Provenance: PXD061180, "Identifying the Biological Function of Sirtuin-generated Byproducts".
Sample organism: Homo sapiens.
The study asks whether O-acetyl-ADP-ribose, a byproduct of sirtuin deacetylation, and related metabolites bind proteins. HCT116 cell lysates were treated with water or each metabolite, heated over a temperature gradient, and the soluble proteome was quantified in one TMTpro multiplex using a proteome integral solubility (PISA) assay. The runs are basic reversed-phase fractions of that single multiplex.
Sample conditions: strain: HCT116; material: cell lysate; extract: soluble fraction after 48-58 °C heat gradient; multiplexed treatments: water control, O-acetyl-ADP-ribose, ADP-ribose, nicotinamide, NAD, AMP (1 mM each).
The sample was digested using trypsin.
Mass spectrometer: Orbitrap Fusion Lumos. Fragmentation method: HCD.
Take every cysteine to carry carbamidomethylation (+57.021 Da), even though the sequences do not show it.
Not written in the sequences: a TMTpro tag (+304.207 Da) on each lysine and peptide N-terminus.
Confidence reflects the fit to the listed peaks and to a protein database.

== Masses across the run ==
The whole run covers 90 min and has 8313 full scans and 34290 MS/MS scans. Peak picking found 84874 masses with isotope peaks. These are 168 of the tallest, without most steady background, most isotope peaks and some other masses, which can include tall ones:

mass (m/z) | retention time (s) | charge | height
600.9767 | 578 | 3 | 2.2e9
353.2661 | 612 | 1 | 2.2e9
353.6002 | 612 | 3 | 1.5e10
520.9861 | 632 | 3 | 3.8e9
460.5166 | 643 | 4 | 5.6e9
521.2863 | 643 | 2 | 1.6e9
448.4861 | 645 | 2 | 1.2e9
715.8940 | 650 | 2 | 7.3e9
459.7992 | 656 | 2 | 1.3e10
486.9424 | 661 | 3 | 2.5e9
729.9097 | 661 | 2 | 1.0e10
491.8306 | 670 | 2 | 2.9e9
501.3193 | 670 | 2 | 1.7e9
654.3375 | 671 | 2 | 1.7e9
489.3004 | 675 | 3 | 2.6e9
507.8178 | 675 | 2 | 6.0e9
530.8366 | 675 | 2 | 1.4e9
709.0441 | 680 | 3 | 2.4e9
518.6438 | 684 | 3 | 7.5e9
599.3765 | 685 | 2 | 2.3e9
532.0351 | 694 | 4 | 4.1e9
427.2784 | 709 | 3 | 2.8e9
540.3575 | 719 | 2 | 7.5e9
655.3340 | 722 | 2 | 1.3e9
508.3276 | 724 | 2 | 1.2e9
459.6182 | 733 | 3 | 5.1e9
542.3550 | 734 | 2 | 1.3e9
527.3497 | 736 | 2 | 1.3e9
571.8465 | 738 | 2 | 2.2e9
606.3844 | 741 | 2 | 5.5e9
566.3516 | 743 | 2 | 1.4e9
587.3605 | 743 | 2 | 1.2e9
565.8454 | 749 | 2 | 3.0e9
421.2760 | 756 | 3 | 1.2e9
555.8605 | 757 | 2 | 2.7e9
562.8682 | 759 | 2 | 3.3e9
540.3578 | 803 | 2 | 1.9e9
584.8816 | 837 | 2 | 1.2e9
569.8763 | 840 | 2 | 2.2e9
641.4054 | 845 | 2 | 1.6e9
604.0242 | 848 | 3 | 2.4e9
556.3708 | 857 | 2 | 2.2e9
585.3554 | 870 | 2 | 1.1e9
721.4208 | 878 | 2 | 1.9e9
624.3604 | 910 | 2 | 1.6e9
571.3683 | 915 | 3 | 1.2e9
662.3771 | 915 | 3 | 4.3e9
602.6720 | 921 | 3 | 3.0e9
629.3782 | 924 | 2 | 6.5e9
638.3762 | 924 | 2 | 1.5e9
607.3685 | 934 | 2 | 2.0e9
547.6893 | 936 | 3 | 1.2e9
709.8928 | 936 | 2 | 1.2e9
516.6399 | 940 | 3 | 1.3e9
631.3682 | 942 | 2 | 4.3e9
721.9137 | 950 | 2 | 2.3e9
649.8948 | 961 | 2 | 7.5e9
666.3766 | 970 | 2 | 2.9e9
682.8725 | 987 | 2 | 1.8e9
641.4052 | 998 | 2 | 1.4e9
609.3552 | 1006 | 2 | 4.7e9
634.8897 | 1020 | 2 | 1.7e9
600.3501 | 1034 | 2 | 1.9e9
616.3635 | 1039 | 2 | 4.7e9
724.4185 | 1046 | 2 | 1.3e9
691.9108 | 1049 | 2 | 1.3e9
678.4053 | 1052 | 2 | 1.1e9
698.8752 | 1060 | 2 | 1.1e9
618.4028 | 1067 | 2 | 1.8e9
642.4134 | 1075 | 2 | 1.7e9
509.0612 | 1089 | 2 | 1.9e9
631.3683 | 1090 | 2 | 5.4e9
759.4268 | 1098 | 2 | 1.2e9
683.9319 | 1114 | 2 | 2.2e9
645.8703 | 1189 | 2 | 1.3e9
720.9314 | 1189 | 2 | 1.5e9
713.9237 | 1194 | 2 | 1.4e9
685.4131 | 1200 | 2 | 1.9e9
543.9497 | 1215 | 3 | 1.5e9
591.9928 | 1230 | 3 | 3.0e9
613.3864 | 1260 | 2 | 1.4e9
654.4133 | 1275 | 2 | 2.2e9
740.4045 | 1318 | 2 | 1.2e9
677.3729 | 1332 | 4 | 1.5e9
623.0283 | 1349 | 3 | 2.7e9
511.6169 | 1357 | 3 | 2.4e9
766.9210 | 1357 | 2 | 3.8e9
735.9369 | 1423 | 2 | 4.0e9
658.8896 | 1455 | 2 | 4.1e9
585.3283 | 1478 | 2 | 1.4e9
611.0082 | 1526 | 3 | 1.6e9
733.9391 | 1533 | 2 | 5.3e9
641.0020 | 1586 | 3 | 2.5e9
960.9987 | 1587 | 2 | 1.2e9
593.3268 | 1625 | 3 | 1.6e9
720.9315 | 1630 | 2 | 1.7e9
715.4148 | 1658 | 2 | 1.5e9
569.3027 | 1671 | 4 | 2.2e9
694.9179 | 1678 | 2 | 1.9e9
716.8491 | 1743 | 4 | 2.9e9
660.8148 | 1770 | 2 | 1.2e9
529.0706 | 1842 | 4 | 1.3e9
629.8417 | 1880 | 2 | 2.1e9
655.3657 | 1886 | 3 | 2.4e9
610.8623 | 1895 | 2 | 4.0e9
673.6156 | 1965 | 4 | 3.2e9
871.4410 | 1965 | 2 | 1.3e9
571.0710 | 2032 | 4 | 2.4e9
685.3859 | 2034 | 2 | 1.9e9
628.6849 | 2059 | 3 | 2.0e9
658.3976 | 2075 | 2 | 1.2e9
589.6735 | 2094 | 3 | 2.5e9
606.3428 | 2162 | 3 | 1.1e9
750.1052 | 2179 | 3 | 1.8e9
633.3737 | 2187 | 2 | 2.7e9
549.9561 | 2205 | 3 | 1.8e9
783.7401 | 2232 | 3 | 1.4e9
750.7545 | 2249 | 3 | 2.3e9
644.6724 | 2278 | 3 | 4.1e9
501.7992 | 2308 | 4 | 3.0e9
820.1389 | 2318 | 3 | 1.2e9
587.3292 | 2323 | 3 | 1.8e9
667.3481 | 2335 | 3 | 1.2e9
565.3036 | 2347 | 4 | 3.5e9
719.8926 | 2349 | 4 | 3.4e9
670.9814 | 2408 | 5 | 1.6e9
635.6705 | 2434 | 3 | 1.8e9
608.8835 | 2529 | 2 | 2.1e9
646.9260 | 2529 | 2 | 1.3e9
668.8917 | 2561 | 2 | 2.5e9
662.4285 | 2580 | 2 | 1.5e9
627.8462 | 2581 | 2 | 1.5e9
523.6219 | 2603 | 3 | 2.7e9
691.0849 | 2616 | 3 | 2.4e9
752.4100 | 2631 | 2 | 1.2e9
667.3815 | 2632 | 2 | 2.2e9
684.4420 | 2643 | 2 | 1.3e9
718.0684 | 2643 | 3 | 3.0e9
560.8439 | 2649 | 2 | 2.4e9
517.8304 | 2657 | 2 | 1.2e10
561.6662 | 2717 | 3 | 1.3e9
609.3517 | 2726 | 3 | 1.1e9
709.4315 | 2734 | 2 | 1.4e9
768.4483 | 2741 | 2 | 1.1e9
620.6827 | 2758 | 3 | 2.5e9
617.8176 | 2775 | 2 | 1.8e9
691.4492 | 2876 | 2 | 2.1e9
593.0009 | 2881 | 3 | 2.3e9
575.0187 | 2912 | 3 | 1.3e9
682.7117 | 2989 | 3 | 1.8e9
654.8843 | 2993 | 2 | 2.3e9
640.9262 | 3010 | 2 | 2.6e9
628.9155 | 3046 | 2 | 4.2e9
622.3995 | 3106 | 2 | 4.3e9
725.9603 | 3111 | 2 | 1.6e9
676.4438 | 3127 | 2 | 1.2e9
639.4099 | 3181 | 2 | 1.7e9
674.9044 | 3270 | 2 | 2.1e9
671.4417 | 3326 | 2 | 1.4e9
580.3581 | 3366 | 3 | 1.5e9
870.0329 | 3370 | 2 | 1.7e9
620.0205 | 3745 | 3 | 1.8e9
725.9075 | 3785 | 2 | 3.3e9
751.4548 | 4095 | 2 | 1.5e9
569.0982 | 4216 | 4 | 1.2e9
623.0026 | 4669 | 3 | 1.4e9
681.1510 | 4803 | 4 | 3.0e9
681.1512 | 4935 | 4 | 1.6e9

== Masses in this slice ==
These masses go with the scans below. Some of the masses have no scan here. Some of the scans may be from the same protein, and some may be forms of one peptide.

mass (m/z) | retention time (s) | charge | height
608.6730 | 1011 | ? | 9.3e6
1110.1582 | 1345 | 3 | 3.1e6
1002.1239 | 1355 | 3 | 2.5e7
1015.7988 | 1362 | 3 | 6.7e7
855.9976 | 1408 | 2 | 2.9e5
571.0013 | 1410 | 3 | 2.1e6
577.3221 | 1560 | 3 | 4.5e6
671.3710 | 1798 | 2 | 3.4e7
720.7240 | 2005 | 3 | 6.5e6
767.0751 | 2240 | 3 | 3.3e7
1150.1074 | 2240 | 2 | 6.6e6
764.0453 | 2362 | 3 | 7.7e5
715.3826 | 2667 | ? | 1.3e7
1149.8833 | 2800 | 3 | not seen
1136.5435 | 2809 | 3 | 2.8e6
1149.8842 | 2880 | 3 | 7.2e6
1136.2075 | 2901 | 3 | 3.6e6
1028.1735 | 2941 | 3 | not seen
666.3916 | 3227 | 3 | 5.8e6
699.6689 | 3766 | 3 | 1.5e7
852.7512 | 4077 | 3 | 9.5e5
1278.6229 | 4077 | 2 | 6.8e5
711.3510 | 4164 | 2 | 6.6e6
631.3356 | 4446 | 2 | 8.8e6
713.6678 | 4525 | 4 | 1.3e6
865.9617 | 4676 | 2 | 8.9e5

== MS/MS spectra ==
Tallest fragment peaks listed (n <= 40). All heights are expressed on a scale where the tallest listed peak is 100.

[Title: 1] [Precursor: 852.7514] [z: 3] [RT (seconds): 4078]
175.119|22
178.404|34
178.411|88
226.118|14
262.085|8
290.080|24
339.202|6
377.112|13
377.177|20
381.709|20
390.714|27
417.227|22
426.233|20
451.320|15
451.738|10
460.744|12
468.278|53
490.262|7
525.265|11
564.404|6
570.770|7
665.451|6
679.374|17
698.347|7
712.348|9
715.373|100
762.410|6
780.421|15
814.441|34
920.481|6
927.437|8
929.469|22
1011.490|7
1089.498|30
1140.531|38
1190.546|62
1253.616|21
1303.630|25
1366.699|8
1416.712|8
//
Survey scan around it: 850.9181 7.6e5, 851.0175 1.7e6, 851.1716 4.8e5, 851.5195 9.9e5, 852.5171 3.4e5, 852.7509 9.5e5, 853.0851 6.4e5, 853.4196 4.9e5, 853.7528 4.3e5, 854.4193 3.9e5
Annotation: 175.119 y1 +R; 377.177 y3 +SD; 490.262 y4 +I; 715.373 y6 +PQ; 814.441 y7 +V; 929.469 y8 +D; 1089.498 y9 +C; 1190.546 y10 +T; 1303.630 y11 +L; 1416.712 y12 +L; 468.278 b1 +Y; 679.374 b3 +PN; 780.421 b4 +T; 1011.490 b6 +AC; 1140.531 b7 +E; 1253.616 b8 +L; 1366.699 b9 +L; 698.347 y6-NH3; 762.410 b4-H2O; 226.118 internal PQ; 262.085 internal TC; 290.080 internal CE; 339.202 internal PQI; 377.112 internal TCD; 426.233 internal PQIS
ID: YPNTACELLTCDVPQISDR (confident)
Protein: Serine/threonine-protein phosphatase 6 regulatory subunit 2 (PPP6R2, O75170)

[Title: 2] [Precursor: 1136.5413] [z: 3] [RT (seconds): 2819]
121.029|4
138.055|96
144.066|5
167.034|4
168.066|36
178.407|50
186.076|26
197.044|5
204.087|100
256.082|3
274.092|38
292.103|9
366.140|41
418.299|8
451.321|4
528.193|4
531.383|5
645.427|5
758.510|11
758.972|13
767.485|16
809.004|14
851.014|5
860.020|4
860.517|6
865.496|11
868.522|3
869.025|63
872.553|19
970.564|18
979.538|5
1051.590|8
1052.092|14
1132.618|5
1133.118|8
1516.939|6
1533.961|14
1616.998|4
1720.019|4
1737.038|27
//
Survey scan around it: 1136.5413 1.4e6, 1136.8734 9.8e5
Annotation: 451.321 y1 +K; 418.299 b1 +L; 531.383 b2 +L; 645.427 b3 +N; 758.510 b4 +I; 872.553 b5 +N; 138.055 oxonium HexNAc fragment; 144.066 oxonium HexNAc fragment; 168.066 oxonium HexNAc-2H2O; 186.076 oxonium HexNAc-H2O; 204.087 oxonium HexNAc; 274.092 oxonium NeuAc-H2O; 292.103 oxonium NeuAc; 366.140 oxonium HexHexNAc; 528.193 oxonium Hex2HexNAc; 767.485 Y0(2+); 869.025 Y1(2+); 970.564 Y2(2+); 1051.590 Y3(2+); 1132.618 Y4(2+); 1533.961 Y0; 1737.038 Y1; 1052.092 Y3(2+) 13C; 1133.118 Y4(2+) 13C
ID: LLNINPN(HexNAc3Hex6NeuAc1)K at M+1 (probable)
Protein: Lysosome-associated membrane glycoprotein 1 (LAMP1, P11279)

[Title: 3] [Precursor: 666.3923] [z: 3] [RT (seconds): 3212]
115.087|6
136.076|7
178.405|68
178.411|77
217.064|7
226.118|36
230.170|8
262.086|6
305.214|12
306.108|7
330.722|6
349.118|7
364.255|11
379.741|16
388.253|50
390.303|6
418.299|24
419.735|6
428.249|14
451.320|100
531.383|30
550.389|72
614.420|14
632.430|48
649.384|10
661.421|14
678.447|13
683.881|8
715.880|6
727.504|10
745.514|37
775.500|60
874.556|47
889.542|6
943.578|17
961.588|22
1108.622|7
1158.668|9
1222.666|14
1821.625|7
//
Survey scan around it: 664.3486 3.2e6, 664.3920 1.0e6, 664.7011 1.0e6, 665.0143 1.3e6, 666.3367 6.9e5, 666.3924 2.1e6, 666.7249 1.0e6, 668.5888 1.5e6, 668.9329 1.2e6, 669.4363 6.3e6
Annotation: 451.320 y1 +K; 550.389 y2 +V; 678.447 y3 +Q; 775.500 y4 +P; 388.253 y4(2+); 889.542 y5 +N; 418.299 b1 +I; 531.383 b2 +L; 632.430 b3 +T; 745.514 b4 +L; 874.556 b5 +E; 961.588 b6 +S; 1108.622 b7 +M(ox); 1222.666 b8 +N; 661.421 y3-NH3; 379.741 y4-NH3(2+); 614.420 b3-H2O; 727.504 b4-H2O; 943.578 b6-H2O; 1158.668 b8-CH4SO; 390.303 a1; 226.118 internal PQ; 262.086 internal M(ox)N; 349.118 internal SM(ox)N; 305.214 cleaved tag
ID: ILTLESM(ox)NPQVK (confident)
Protein: Alanine aminotransferase 2 (GPT2, Q8TD30)

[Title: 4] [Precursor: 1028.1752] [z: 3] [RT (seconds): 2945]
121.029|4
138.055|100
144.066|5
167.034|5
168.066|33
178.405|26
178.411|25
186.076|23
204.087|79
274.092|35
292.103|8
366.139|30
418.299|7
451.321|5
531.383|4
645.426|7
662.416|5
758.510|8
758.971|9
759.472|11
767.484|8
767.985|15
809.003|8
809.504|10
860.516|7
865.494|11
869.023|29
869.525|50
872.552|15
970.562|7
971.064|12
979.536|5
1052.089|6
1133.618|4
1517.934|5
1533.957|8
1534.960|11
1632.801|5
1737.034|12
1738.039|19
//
Annotation: 451.321 y1 +K; 662.416 y3 +PN; 418.299 b1 +L; 531.383 b2 +L; 645.426 b3 +N; 758.510 b4 +I; 872.552 b5 +N; 138.055 oxonium HexNAc fragment; 144.066 oxonium HexNAc fragment; 168.066 oxonium HexNAc-2H2O; 186.076 oxonium HexNAc-H2O; 204.087 oxonium HexNAc; 274.092 oxonium NeuAc-H2O; 292.103 oxonium NeuAc; 366.139 oxonium HexHexNAc; 767.484 Y0(2+); 869.023 Y1(2+); 970.562 Y2(2+); 1533.957 Y0; 1737.034 Y1; 767.985 Y0(2+) 13C; 869.525 Y1(2+) 13C; 971.064 Y2(2+) 13C; 1534.960 Y0 13C; 1738.039 Y1 13C
ID: LLNINPN(HexNAc3Hex4NeuAc1)K (probable)
Protein: Lysosome-associated membrane glycoprotein 1 (LAMP1, P11279)

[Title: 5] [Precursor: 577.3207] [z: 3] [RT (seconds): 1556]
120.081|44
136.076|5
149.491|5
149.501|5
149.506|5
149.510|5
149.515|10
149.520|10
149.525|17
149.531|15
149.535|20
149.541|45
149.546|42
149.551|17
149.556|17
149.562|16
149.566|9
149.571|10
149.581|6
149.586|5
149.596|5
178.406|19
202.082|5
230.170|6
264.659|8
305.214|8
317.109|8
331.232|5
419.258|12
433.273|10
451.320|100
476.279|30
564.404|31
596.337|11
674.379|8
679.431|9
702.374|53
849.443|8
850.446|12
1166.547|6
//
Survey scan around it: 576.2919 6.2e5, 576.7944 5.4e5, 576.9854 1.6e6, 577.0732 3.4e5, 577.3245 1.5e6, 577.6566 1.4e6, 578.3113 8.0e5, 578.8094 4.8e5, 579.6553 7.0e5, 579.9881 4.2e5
Annotation: 451.320 y1 +K; 564.404 y2 +I; 679.431 y3 +D; 419.258 b1 +N; 476.279 b2 +G; 702.374 b4 +PE; 849.443 b5 +F; 674.379 a4; 202.082 internal SN; 317.109 internal SND; 120.081 F immonium; 305.214 cleaved tag; 850.446 b5 13C
ID: NGPEFSNDIK at M+1 (confident)
Protein: Transducin-like enhancer protein 1 (TLE1, Q04724)

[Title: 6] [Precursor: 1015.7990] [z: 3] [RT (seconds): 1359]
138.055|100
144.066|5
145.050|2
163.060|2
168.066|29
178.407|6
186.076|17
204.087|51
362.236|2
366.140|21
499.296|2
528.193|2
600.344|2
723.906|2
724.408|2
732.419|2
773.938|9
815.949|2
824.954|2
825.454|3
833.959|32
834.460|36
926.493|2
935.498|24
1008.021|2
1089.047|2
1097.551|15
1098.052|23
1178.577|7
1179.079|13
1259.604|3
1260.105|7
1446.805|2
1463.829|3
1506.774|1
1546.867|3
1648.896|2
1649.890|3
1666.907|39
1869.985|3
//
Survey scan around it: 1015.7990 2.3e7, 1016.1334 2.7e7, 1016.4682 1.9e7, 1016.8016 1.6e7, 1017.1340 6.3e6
Annotation: 362.236 b1 +G; 499.296 b2 +H; 600.344 b3 +T; 138.055 oxonium HexNAc fragment; 144.066 oxonium HexNAc fragment; 168.066 oxonium HexNAc-2H2O; 186.076 oxonium HexNAc-H2O; 204.087 oxonium HexNAc; 366.140 oxonium HexHexNAc; 528.193 oxonium Hex2HexNAc; 732.419 Y0(2+); 833.959 Y1(2+); 935.498 Y2(2+); 1097.551 Y4(2+); 1178.577 Y5(2+); 1463.829 Y0; 1666.907 Y1; 1869.985 Y2; 834.460 Y1(2+) 13C; 1098.052 Y4(2+) 13C; 1179.079 Y5(2+) 13C
ID: GHTLTLN(HexNAc3Hex6)FTR (probable)
Protein: Lysosome-associated membrane glycoprotein 1 (LAMP1, P11279)

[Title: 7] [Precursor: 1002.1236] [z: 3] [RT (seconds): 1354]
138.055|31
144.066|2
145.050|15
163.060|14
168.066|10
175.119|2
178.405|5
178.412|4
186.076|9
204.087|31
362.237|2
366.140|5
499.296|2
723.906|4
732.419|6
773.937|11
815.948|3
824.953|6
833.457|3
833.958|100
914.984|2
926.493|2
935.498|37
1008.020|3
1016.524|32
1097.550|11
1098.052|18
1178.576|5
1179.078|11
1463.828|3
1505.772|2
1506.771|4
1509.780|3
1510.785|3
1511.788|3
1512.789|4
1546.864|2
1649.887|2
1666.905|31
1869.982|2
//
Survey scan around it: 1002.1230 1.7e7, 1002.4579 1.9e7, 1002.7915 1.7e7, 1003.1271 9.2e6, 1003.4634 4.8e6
Annotation: 175.119 y1 +R; 362.237 b1 +G; 499.296 b2 +H; 138.055 oxonium HexNAc fragment; 144.066 oxonium HexNAc fragment; 168.066 oxonium HexNAc-2H2O; 186.076 oxonium HexNAc-H2O; 204.087 oxonium HexNAc; 366.140 oxonium HexHexNAc; 732.419 Y0(2+); 833.958 Y1(2+); 935.498 Y2(2+); 1016.524 Y3(2+); 1097.550 Y4(2+); 1178.576 Y5(2+); 1463.828 Y0; 1666.905 Y1; 1869.982 Y2; 1098.052 Y4(2+) 13C; 1179.078 Y5(2+) 13C
ID: GHTLTLN(HexNAc2Hex7)FTR (probable)
Protein: Lysosome-associated membrane glycoprotein 1 (LAMP1, P11279)

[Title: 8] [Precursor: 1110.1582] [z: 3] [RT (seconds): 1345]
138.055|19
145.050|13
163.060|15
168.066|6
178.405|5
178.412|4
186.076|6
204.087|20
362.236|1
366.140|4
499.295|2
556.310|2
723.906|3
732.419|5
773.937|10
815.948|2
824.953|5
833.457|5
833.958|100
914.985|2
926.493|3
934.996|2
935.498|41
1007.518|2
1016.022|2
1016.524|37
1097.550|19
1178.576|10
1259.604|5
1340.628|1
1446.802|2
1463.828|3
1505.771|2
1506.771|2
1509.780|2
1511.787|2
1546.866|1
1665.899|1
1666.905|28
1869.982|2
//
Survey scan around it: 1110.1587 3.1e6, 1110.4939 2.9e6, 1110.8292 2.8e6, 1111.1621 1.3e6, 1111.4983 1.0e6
Annotation: 362.236 b1 +G; 499.295 b2 +H; 138.055 oxonium HexNAc fragment; 168.066 oxonium HexNAc-2H2O; 186.076 oxonium HexNAc-H2O; 204.087 oxonium HexNAc; 366.140 oxonium HexHexNAc; 556.310 Y1(3+); 732.419 Y0(2+); 833.958 Y1(2+); 935.498 Y2(2+); 1016.524 Y3(2+); 1097.550 Y4(2+); 1178.576 Y5(2+); 1463.828 Y0; 1666.905 Y1; 1869.982 Y2
ID: GHTLTLN(HexNAc2Hex9)FTR (probable)
Protein: Lysosome-associated membrane glycoprotein 1 (LAMP1, P11279)

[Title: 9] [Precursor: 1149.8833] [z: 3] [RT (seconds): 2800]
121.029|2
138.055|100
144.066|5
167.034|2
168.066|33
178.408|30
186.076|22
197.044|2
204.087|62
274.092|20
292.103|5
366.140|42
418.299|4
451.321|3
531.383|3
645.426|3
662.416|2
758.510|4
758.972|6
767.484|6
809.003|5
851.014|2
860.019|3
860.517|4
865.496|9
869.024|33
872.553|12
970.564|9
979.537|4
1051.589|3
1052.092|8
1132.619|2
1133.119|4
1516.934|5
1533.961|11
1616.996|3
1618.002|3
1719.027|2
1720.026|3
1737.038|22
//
Annotation: 451.321 y1 +K; 662.416 y3 +PN; 418.299 b1 +L; 531.383 b2 +L; 645.426 b3 +N; 758.510 b4 +I; 872.553 b5 +N; 138.055 oxonium HexNAc fragment; 144.066 oxonium HexNAc fragment; 168.066 oxonium HexNAc-2H2O; 186.076 oxonium HexNAc-H2O; 204.087 oxonium HexNAc; 274.092 oxonium NeuAc-H2O; 292.103 oxonium NeuAc; 366.140 oxonium HexHexNAc; 767.484 Y0(2+); 869.024 Y1(2+); 970.564 Y2(2+); 1051.589 Y3(2+); 1132.619 Y4(2+); 1533.961 Y0; 1737.038 Y1; 1052.092 Y3(2+) 13C; 1133.119 Y4(2+) 13C
ID: LLNINPN(HexNAc4Hex5NeuAc1)K (probable)
Protein: Lysosome-associated membrane glycoprotein 1 (LAMP1, P11279)

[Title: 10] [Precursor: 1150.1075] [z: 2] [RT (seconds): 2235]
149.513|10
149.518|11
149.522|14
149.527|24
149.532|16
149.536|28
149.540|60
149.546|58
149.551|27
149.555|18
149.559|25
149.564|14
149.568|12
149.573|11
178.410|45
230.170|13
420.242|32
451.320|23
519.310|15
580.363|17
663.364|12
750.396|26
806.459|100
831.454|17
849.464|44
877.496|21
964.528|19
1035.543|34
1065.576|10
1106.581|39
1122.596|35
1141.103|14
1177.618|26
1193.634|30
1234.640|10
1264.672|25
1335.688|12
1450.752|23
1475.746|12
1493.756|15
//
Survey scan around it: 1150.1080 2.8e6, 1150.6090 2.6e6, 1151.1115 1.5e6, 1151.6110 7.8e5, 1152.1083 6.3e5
Annotation: 451.320 y1 +K; 580.363 y2 +E; 806.459 y4 +PE; 877.496 y5 +A; 964.528 y6 +S; 1065.576 y7 +T; 1122.596 y8 +G; 1193.634 y9 +A; 1264.672 y10 +A; 1450.752 y11 +W; 420.242 b1 +D; 519.310 b2 +V; 663.364 b4 +GS; 750.396 b5 +S; 849.464 b6 +V; 1035.543 b7 +W; 1106.581 b8 +A; 1177.618 b9 +A; 1234.640 b10 +G; 1335.688 b11 +T; 1493.756 b13 +SA; 831.454 b6-H2O; 1475.746 b13-H2O; 1141.103 precursor-H2O(2+)
ID: DVGSSVWAAGTSAPEEK (confident)
Protein: Serine/threonine-protein phosphatase 6 regulatory subunit 2 (PPP6R2, O75170)

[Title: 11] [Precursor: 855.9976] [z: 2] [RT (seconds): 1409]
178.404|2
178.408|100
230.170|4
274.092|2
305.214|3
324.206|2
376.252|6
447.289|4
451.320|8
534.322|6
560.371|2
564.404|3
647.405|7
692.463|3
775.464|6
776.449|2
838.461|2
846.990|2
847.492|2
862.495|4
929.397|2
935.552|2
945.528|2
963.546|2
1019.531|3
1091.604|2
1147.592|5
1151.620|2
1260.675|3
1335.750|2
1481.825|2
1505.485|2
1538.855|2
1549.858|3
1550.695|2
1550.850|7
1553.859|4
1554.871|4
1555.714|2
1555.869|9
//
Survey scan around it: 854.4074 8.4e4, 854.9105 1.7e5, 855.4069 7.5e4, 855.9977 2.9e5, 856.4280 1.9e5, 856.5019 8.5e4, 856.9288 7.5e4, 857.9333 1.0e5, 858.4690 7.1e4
Annotation: 451.320 y1 +K; 564.404 y2 +L; 692.463 y3 +Q; 935.552 y5 +NE; 1151.620 y7 +SE; 1335.750 y9 +AL; 376.252 b1 +A; 447.289 b2 +A; 560.371 b3 +L; 647.405 b4 +S; 776.449 b5 +E; 1019.531 b7 +NE; 1147.592 b8 +Q; 1260.675 b9 +L; 846.990 precursor-H2O(2+); 847.492 precursor-NH3(2+); 305.214 cleaved tag
ID: AALSENEQLK (confident)
Protein: Cyclic AMP-dependent transcription factor ATF-6 alpha (ATF6, P18850)

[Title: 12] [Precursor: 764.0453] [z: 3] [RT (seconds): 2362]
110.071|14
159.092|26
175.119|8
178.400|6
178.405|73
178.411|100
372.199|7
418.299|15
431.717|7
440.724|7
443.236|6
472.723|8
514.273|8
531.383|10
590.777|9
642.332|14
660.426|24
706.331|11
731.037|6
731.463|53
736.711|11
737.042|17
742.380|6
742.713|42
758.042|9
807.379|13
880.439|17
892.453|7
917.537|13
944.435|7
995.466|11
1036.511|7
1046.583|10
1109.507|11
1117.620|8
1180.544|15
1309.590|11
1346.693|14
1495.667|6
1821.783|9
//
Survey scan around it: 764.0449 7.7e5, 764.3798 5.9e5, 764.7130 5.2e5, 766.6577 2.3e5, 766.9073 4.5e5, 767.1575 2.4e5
Annotation: 175.119 y1 +R; 706.331 y7; 807.379 y8 +T; 944.435 y9 +H; 472.723 y9(2+); 418.299 b1 +I; 531.383 b2 +L; 660.426 b3 +E; 731.463 b4 +A; 917.537 b5 +W; 1046.583 b6 +E; 1117.620 b7 +A; 1346.693 b9 +ND; 742.380 b10(2+) +H; 892.453 b13(2+) +TQA; 372.199 y4-CH4SO; 443.236 y5-CH4SO; 514.273 y6-CH4SO; 642.332 y7-CH4SO; 880.439 y9-CH4SO; 440.724 y9-CH4SO(2+); 995.466 y10-CH4SO; 1109.507 y11-CH4SO; 1180.544 y12-CH4SO; 1309.590 y13-CH4SO; 1495.667 y14-CH4SO; 742.713 precursor-CH4SO(3+); 758.042 precursor-H2O(3+); 110.071 H immonium; 159.092 W immonium
ID: ILEAWEANDHTQAAGGM(ox)R (confident)
Protein: Serine/threonine-protein phosphatase 6 regulatory subunit 2 (PPP6R2, O75170)

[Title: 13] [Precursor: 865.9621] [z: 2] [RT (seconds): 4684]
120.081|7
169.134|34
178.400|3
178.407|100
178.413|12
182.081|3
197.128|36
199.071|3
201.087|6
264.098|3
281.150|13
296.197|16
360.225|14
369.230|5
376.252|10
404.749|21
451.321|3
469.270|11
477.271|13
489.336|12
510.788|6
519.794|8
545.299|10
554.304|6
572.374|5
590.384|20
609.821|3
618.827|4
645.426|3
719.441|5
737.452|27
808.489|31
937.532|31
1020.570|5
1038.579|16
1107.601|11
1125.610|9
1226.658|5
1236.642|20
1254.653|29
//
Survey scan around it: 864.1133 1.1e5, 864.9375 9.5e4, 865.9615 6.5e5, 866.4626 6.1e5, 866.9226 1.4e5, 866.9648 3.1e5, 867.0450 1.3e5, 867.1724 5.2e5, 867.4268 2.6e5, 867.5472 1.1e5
Annotation: 182.081 y1 +Y; 281.150 y2 +V; 477.271 y4 +PV; 376.252 b1 +A; 489.336 b2 +L; 590.384 b3 +T; 737.452 b4 +F; 808.489 b5 +A; 937.532 b6 +E; 1038.579 b7 +T; 1125.610 b8 +S; 1254.653 b9 +E; 572.374 b3-H2O; 719.441 b4-H2O; 1020.570 b7-H2O; 1107.601 b8-H2O; 1236.642 b9-H2O; 1226.658 a9; 169.134 internal PV-CO; 197.128 internal PV; 201.087 internal AE; 296.197 internal PVV; 120.081 F immonium
ID: ALTFAETSEPVVY (confident)
Protein: Putative ATP-dependent RNA helicase DHX57 (DHX57, Q6P158)

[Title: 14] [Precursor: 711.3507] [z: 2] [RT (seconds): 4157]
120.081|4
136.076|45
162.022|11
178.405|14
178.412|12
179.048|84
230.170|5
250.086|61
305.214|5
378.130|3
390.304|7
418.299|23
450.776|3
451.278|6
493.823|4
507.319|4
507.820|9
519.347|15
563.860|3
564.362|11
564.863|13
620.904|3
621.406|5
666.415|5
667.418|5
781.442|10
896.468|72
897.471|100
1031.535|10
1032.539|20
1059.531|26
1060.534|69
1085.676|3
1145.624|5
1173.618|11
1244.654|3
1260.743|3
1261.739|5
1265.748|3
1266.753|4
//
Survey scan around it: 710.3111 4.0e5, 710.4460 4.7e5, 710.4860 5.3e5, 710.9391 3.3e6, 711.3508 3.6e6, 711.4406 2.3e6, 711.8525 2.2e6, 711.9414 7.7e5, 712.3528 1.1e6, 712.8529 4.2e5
Annotation: 179.048 y1 +C; 250.086 y2 +A; 418.299 b1 +I; 519.347 b2 +T; 666.415 b3 +F; 781.442 b4 +D; 896.468 b5 +D; 1059.531 b6 +Y; 390.304 a1; 1031.535 a6; 378.130 internal FDD; 120.081 F immonium; 136.076 Y immonium; 305.214 cleaved tag
ID: ITFDDYIAC (confident)
Protein: Sorcin (SRI, P30626)

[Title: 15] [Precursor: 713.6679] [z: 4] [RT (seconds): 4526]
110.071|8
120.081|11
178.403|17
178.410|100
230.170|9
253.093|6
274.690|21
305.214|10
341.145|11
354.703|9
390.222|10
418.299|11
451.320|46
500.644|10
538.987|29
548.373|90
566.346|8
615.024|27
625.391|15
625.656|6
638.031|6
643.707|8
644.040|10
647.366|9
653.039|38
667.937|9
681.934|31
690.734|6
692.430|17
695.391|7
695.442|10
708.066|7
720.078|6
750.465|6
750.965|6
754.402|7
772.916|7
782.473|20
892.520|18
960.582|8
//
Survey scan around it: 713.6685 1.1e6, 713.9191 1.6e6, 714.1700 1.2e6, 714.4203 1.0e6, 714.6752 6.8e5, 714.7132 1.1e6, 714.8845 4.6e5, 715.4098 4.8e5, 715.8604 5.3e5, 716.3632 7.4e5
Annotation: 451.320 y1 +K; 548.373 y2 +P; 274.690 y2(2+); 695.442 y3 +F; 782.473 y4 +S; 418.299 b1 +I; 625.391 b6(2+); 681.934 b7(2+) +I; 750.465 b8(2+) +H; 500.644 b8(3+); 538.987 b9(3+) +D; 615.024 b11(3+) +LD; 653.039 b12(3+) +N; 690.734 b13(3+) +I; 253.093 internal HD; 110.071 H immonium; 120.081 F immonium; 305.214 cleaved tag; 750.965 b8(2+) 13C
ID: IIDKNGIHDLDNISFPK (confident)
Protein: Proteasome subunit beta type-2 (PSMB2, P49721)

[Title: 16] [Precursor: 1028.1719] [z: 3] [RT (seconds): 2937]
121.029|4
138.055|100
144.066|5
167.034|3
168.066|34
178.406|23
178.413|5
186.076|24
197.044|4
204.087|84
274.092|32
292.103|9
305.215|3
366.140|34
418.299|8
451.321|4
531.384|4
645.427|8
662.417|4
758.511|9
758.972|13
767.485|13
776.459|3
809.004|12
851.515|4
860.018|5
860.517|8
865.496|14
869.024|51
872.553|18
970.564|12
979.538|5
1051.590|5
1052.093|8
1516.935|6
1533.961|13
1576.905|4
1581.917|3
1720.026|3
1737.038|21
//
Annotation: 451.321 y1 +K; 662.417 y3 +PN; 776.459 y4 +N; 418.299 b1 +L; 531.384 b2 +L; 645.427 b3 +N; 758.511 b4 +I; 872.553 b5 +N; 138.055 oxonium HexNAc fragment; 144.066 oxonium HexNAc fragment; 168.066 oxonium HexNAc-2H2O; 186.076 oxonium HexNAc-H2O; 204.087 oxonium HexNAc; 274.092 oxonium NeuAc-H2O; 292.103 oxonium NeuAc; 366.140 oxonium HexHexNAc; 767.485 Y0(2+); 869.024 Y1(2+); 970.564 Y2(2+); 1051.590 Y3(2+); 1533.961 Y0; 1737.038 Y1; 305.215 cleaved tag; 1052.093 Y3(2+) 13C
ID: LLNINPN(HexNAc3Hex4NeuAc1)K (probable)
Protein: Lysosome-associated membrane glycoprotein 1 (LAMP1, P11279)

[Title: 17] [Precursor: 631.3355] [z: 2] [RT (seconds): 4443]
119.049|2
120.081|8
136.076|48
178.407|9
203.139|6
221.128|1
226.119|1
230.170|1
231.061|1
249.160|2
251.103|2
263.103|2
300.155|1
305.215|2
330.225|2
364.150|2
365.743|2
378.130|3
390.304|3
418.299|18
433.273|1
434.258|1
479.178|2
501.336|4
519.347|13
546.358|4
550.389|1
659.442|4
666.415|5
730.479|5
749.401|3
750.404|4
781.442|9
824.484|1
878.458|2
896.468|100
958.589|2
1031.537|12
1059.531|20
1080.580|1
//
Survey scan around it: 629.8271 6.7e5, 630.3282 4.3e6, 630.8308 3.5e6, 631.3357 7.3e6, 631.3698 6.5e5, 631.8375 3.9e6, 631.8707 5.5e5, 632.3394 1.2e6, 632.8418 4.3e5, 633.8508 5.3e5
Compared with scan 14, the neutral mass is about 160.03 Da lighter. Shared peaks include that scan's b1, b2, b3, b4, b5 and b6.
Annotation: 203.139 y2 +IA; 418.299 b1 +I; 519.347 b2 +T; 666.415 b3 +F; 781.442 b4 +D; 896.468 b5 +D; 1059.531 b6 +Y; 501.336 b2-H2O; 878.458 b5-H2O; 390.304 a1; 1031.537 a6; 231.061 internal DD; 263.103 internal FD; 364.150 internal TFD; 378.130 internal FDD; 479.178 internal TFDD; 120.081 F immonium; 136.076 Y immonium; 305.215 cleaved tag
ID: ITFDDYIA (confident)
Protein: Sorcin (SRI, P30626)

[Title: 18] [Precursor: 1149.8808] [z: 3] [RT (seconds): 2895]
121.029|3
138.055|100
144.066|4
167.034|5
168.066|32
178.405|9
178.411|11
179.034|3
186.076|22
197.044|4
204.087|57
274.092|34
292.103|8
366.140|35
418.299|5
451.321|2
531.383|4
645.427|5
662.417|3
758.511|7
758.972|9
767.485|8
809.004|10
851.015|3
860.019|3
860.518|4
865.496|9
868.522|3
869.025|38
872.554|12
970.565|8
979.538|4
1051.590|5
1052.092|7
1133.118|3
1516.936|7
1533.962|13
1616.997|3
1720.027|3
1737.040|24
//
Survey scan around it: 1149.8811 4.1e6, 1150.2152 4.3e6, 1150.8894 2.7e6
Annotation: 451.321 y1 +K; 662.417 y3 +PN; 418.299 b1 +L; 531.383 b2 +L; 645.427 b3 +N; 758.511 b4 +I; 872.554 b5 +N; 138.055 oxonium HexNAc fragment; 144.066 oxonium HexNAc fragment; 168.066 oxonium HexNAc-2H2O; 186.076 oxonium HexNAc-H2O; 204.087 oxonium HexNAc; 274.092 oxonium NeuAc-H2O; 292.103 oxonium NeuAc; 366.140 oxonium HexHexNAc; 767.485 Y0(2+); 869.025 Y1(2+); 970.565 Y2(2+); 1051.590 Y3(2+); 1533.962 Y0; 1737.040 Y1; 1052.092 Y3(2+) 13C
ID: LLNINPN(HexNAc4Hex5NeuAc1)K (probable)
Protein: Lysosome-associated membrane glycoprotein 1 (LAMP1, P11279)

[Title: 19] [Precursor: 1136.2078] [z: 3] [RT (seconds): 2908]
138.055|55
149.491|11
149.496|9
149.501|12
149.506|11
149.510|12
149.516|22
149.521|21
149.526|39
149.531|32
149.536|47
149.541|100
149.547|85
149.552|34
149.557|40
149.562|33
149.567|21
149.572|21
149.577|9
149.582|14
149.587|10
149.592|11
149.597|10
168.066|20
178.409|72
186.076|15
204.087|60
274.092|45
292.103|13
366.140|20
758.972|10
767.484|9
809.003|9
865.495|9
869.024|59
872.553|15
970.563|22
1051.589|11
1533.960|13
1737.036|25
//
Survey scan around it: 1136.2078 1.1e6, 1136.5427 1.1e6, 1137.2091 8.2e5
Annotation: -
ID: none found

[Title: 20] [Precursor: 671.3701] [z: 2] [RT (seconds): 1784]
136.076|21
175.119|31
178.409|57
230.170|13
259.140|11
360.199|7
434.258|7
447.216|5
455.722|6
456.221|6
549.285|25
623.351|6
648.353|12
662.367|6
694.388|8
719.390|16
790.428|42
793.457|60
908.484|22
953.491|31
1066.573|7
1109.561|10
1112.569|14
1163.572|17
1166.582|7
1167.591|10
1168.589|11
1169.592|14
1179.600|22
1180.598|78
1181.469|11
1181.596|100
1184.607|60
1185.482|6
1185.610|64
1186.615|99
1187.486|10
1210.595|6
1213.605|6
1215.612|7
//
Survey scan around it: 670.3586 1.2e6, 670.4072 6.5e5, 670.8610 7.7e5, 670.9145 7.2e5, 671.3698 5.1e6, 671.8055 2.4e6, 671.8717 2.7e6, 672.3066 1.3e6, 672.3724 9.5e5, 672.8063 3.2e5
Annotation: 175.119 y1 +R; 623.351 y5; 694.388 y6 +A; 793.457 y7 +V; 908.484 y8 +D; 434.258 b1 +E; 549.285 b2 +D; 648.353 b3 +V; 719.390 b4 +A; 790.428 b5 +A; 953.491 b6 +Y; 1066.573 b7 +I; 259.140 y2-NH3; 662.367 precursor-H2O(2+); 136.076 Y immonium
ID: EDVAAYITR (confident)
Protein: Alanine aminotransferase 2 (GPT2, Q8TD30)

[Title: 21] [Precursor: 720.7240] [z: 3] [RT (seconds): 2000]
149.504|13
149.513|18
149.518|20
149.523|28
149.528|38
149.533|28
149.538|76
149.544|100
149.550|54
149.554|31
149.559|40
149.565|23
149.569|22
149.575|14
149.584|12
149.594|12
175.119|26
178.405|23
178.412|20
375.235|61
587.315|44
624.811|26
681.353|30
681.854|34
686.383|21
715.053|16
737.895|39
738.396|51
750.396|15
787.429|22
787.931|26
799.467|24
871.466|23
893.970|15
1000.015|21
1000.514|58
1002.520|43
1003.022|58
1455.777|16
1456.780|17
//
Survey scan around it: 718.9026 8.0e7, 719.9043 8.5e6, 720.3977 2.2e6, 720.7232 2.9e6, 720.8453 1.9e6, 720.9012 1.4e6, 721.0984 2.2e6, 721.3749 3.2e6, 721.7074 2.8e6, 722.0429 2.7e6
Annotation: 175.119 y1 +R; 375.235 y3 +SL; 587.315 y5 +PD; 686.383 y6 +V; 799.467 y7 +L; 1455.777 y14; 624.811 b9(2+); 681.353 b10(2+) +L; 737.895 b11(2+) +L; 787.429 b12(2+) +V; 1456.780 b11-H2O; 715.053 precursor-NH3(3+); 681.854 b10(2+) 13C; 738.396 b11(2+) 13C; 787.931 b12(2+) 13C
ID: DREPGTSNSLLVPDSLR (probable)
Protein: Transducin-like enhancer protein 1 (TLE1, Q04724)

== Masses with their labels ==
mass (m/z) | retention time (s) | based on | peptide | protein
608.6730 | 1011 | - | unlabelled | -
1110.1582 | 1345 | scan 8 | GHTLTLN(HexNAc2Hex9)FTR | LAMP1
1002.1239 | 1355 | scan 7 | GHTLTLN(HexNAc2Hex7)FTR | LAMP1
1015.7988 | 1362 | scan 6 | GHTLTLN(HexNAc3Hex6)FTR | LAMP1
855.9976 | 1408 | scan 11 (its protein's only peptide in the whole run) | AALSENEQLK | ATF6 (rests on one peptide)
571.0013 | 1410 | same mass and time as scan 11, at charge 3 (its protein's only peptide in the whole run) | AALSENEQLK | ATF6 (rests on one peptide)
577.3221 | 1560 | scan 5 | NGPEFSNDIK at M+1 | TLE1
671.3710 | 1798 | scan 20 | EDVAAYITR | GPT2
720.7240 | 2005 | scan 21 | DREPGTSNSLLVPDSLR | TLE1
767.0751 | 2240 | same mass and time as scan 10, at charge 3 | DVGSSVWAAGTSAPEEK | PPP6R2
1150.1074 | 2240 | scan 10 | DVGSSVWAAGTSAPEEK | PPP6R2
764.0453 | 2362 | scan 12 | ILEAWEANDHTQAAGGM(ox)R | PPP6R2
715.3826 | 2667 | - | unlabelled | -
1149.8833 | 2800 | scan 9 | LLNINPN(HexNAc4Hex5NeuAc1)K | LAMP1
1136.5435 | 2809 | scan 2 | LLNINPN(HexNAc3Hex6NeuAc1)K at M+1 | LAMP1
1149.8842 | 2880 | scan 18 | LLNINPN(HexNAc4Hex5NeuAc1)K | LAMP1
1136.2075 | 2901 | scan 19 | unlabelled | -
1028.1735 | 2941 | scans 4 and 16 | LLNINPN(HexNAc3Hex4NeuAc1)K | LAMP1
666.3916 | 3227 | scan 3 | ILTLESM(ox)NPQVK | GPT2
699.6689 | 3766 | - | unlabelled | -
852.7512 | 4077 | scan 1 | YPNTACELLTCDVPQISDR | PPP6R2
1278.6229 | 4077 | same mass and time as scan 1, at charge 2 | YPNTACELLTCDVPQISDR | PPP6R2
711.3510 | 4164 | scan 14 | ITFDDYIAC | SRI
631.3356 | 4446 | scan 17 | ITFDDYIA | SRI
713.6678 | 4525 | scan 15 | IIDKNGIHDLDNISFPK | PSMB2
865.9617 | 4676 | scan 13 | ALTFAETSEPVVY | DHX57

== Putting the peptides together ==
- Scans 1, 10 and 12: 3 peptides of Serine/threonine-protein phosphatase 6 regulatory subunit 2 (PPP6R2, O75170). These scans cover residues 77-95, 456-473 and 733-749 of its 966 residues.
- Scans 2, 4, 6, 7, 8, 9, 16 and 18: 2 peptides of Lysosome-associated membrane glycoprotein 1 (LAMP1, P11279). These scans cover residues 97-106 and 255-262 of its 417 residues.
- Scans 3 and 20: 2 peptides of Alanine aminotransferase 2 (GPT2, Q8TD30). These scans cover residues 47-58 and 161-169 of its 523 residues.
- Scans 5 and 21: 2 peptides of Transducin-like enhancer protein 1 (TLE1, Q04724). These scans cover residues 193-209 and 216-225 of its 770 residues.
- Scans 14 and 17: 2 peptides of Sorcin (SRI, P30626). These scans cover residues 154-162 of its 198 residues.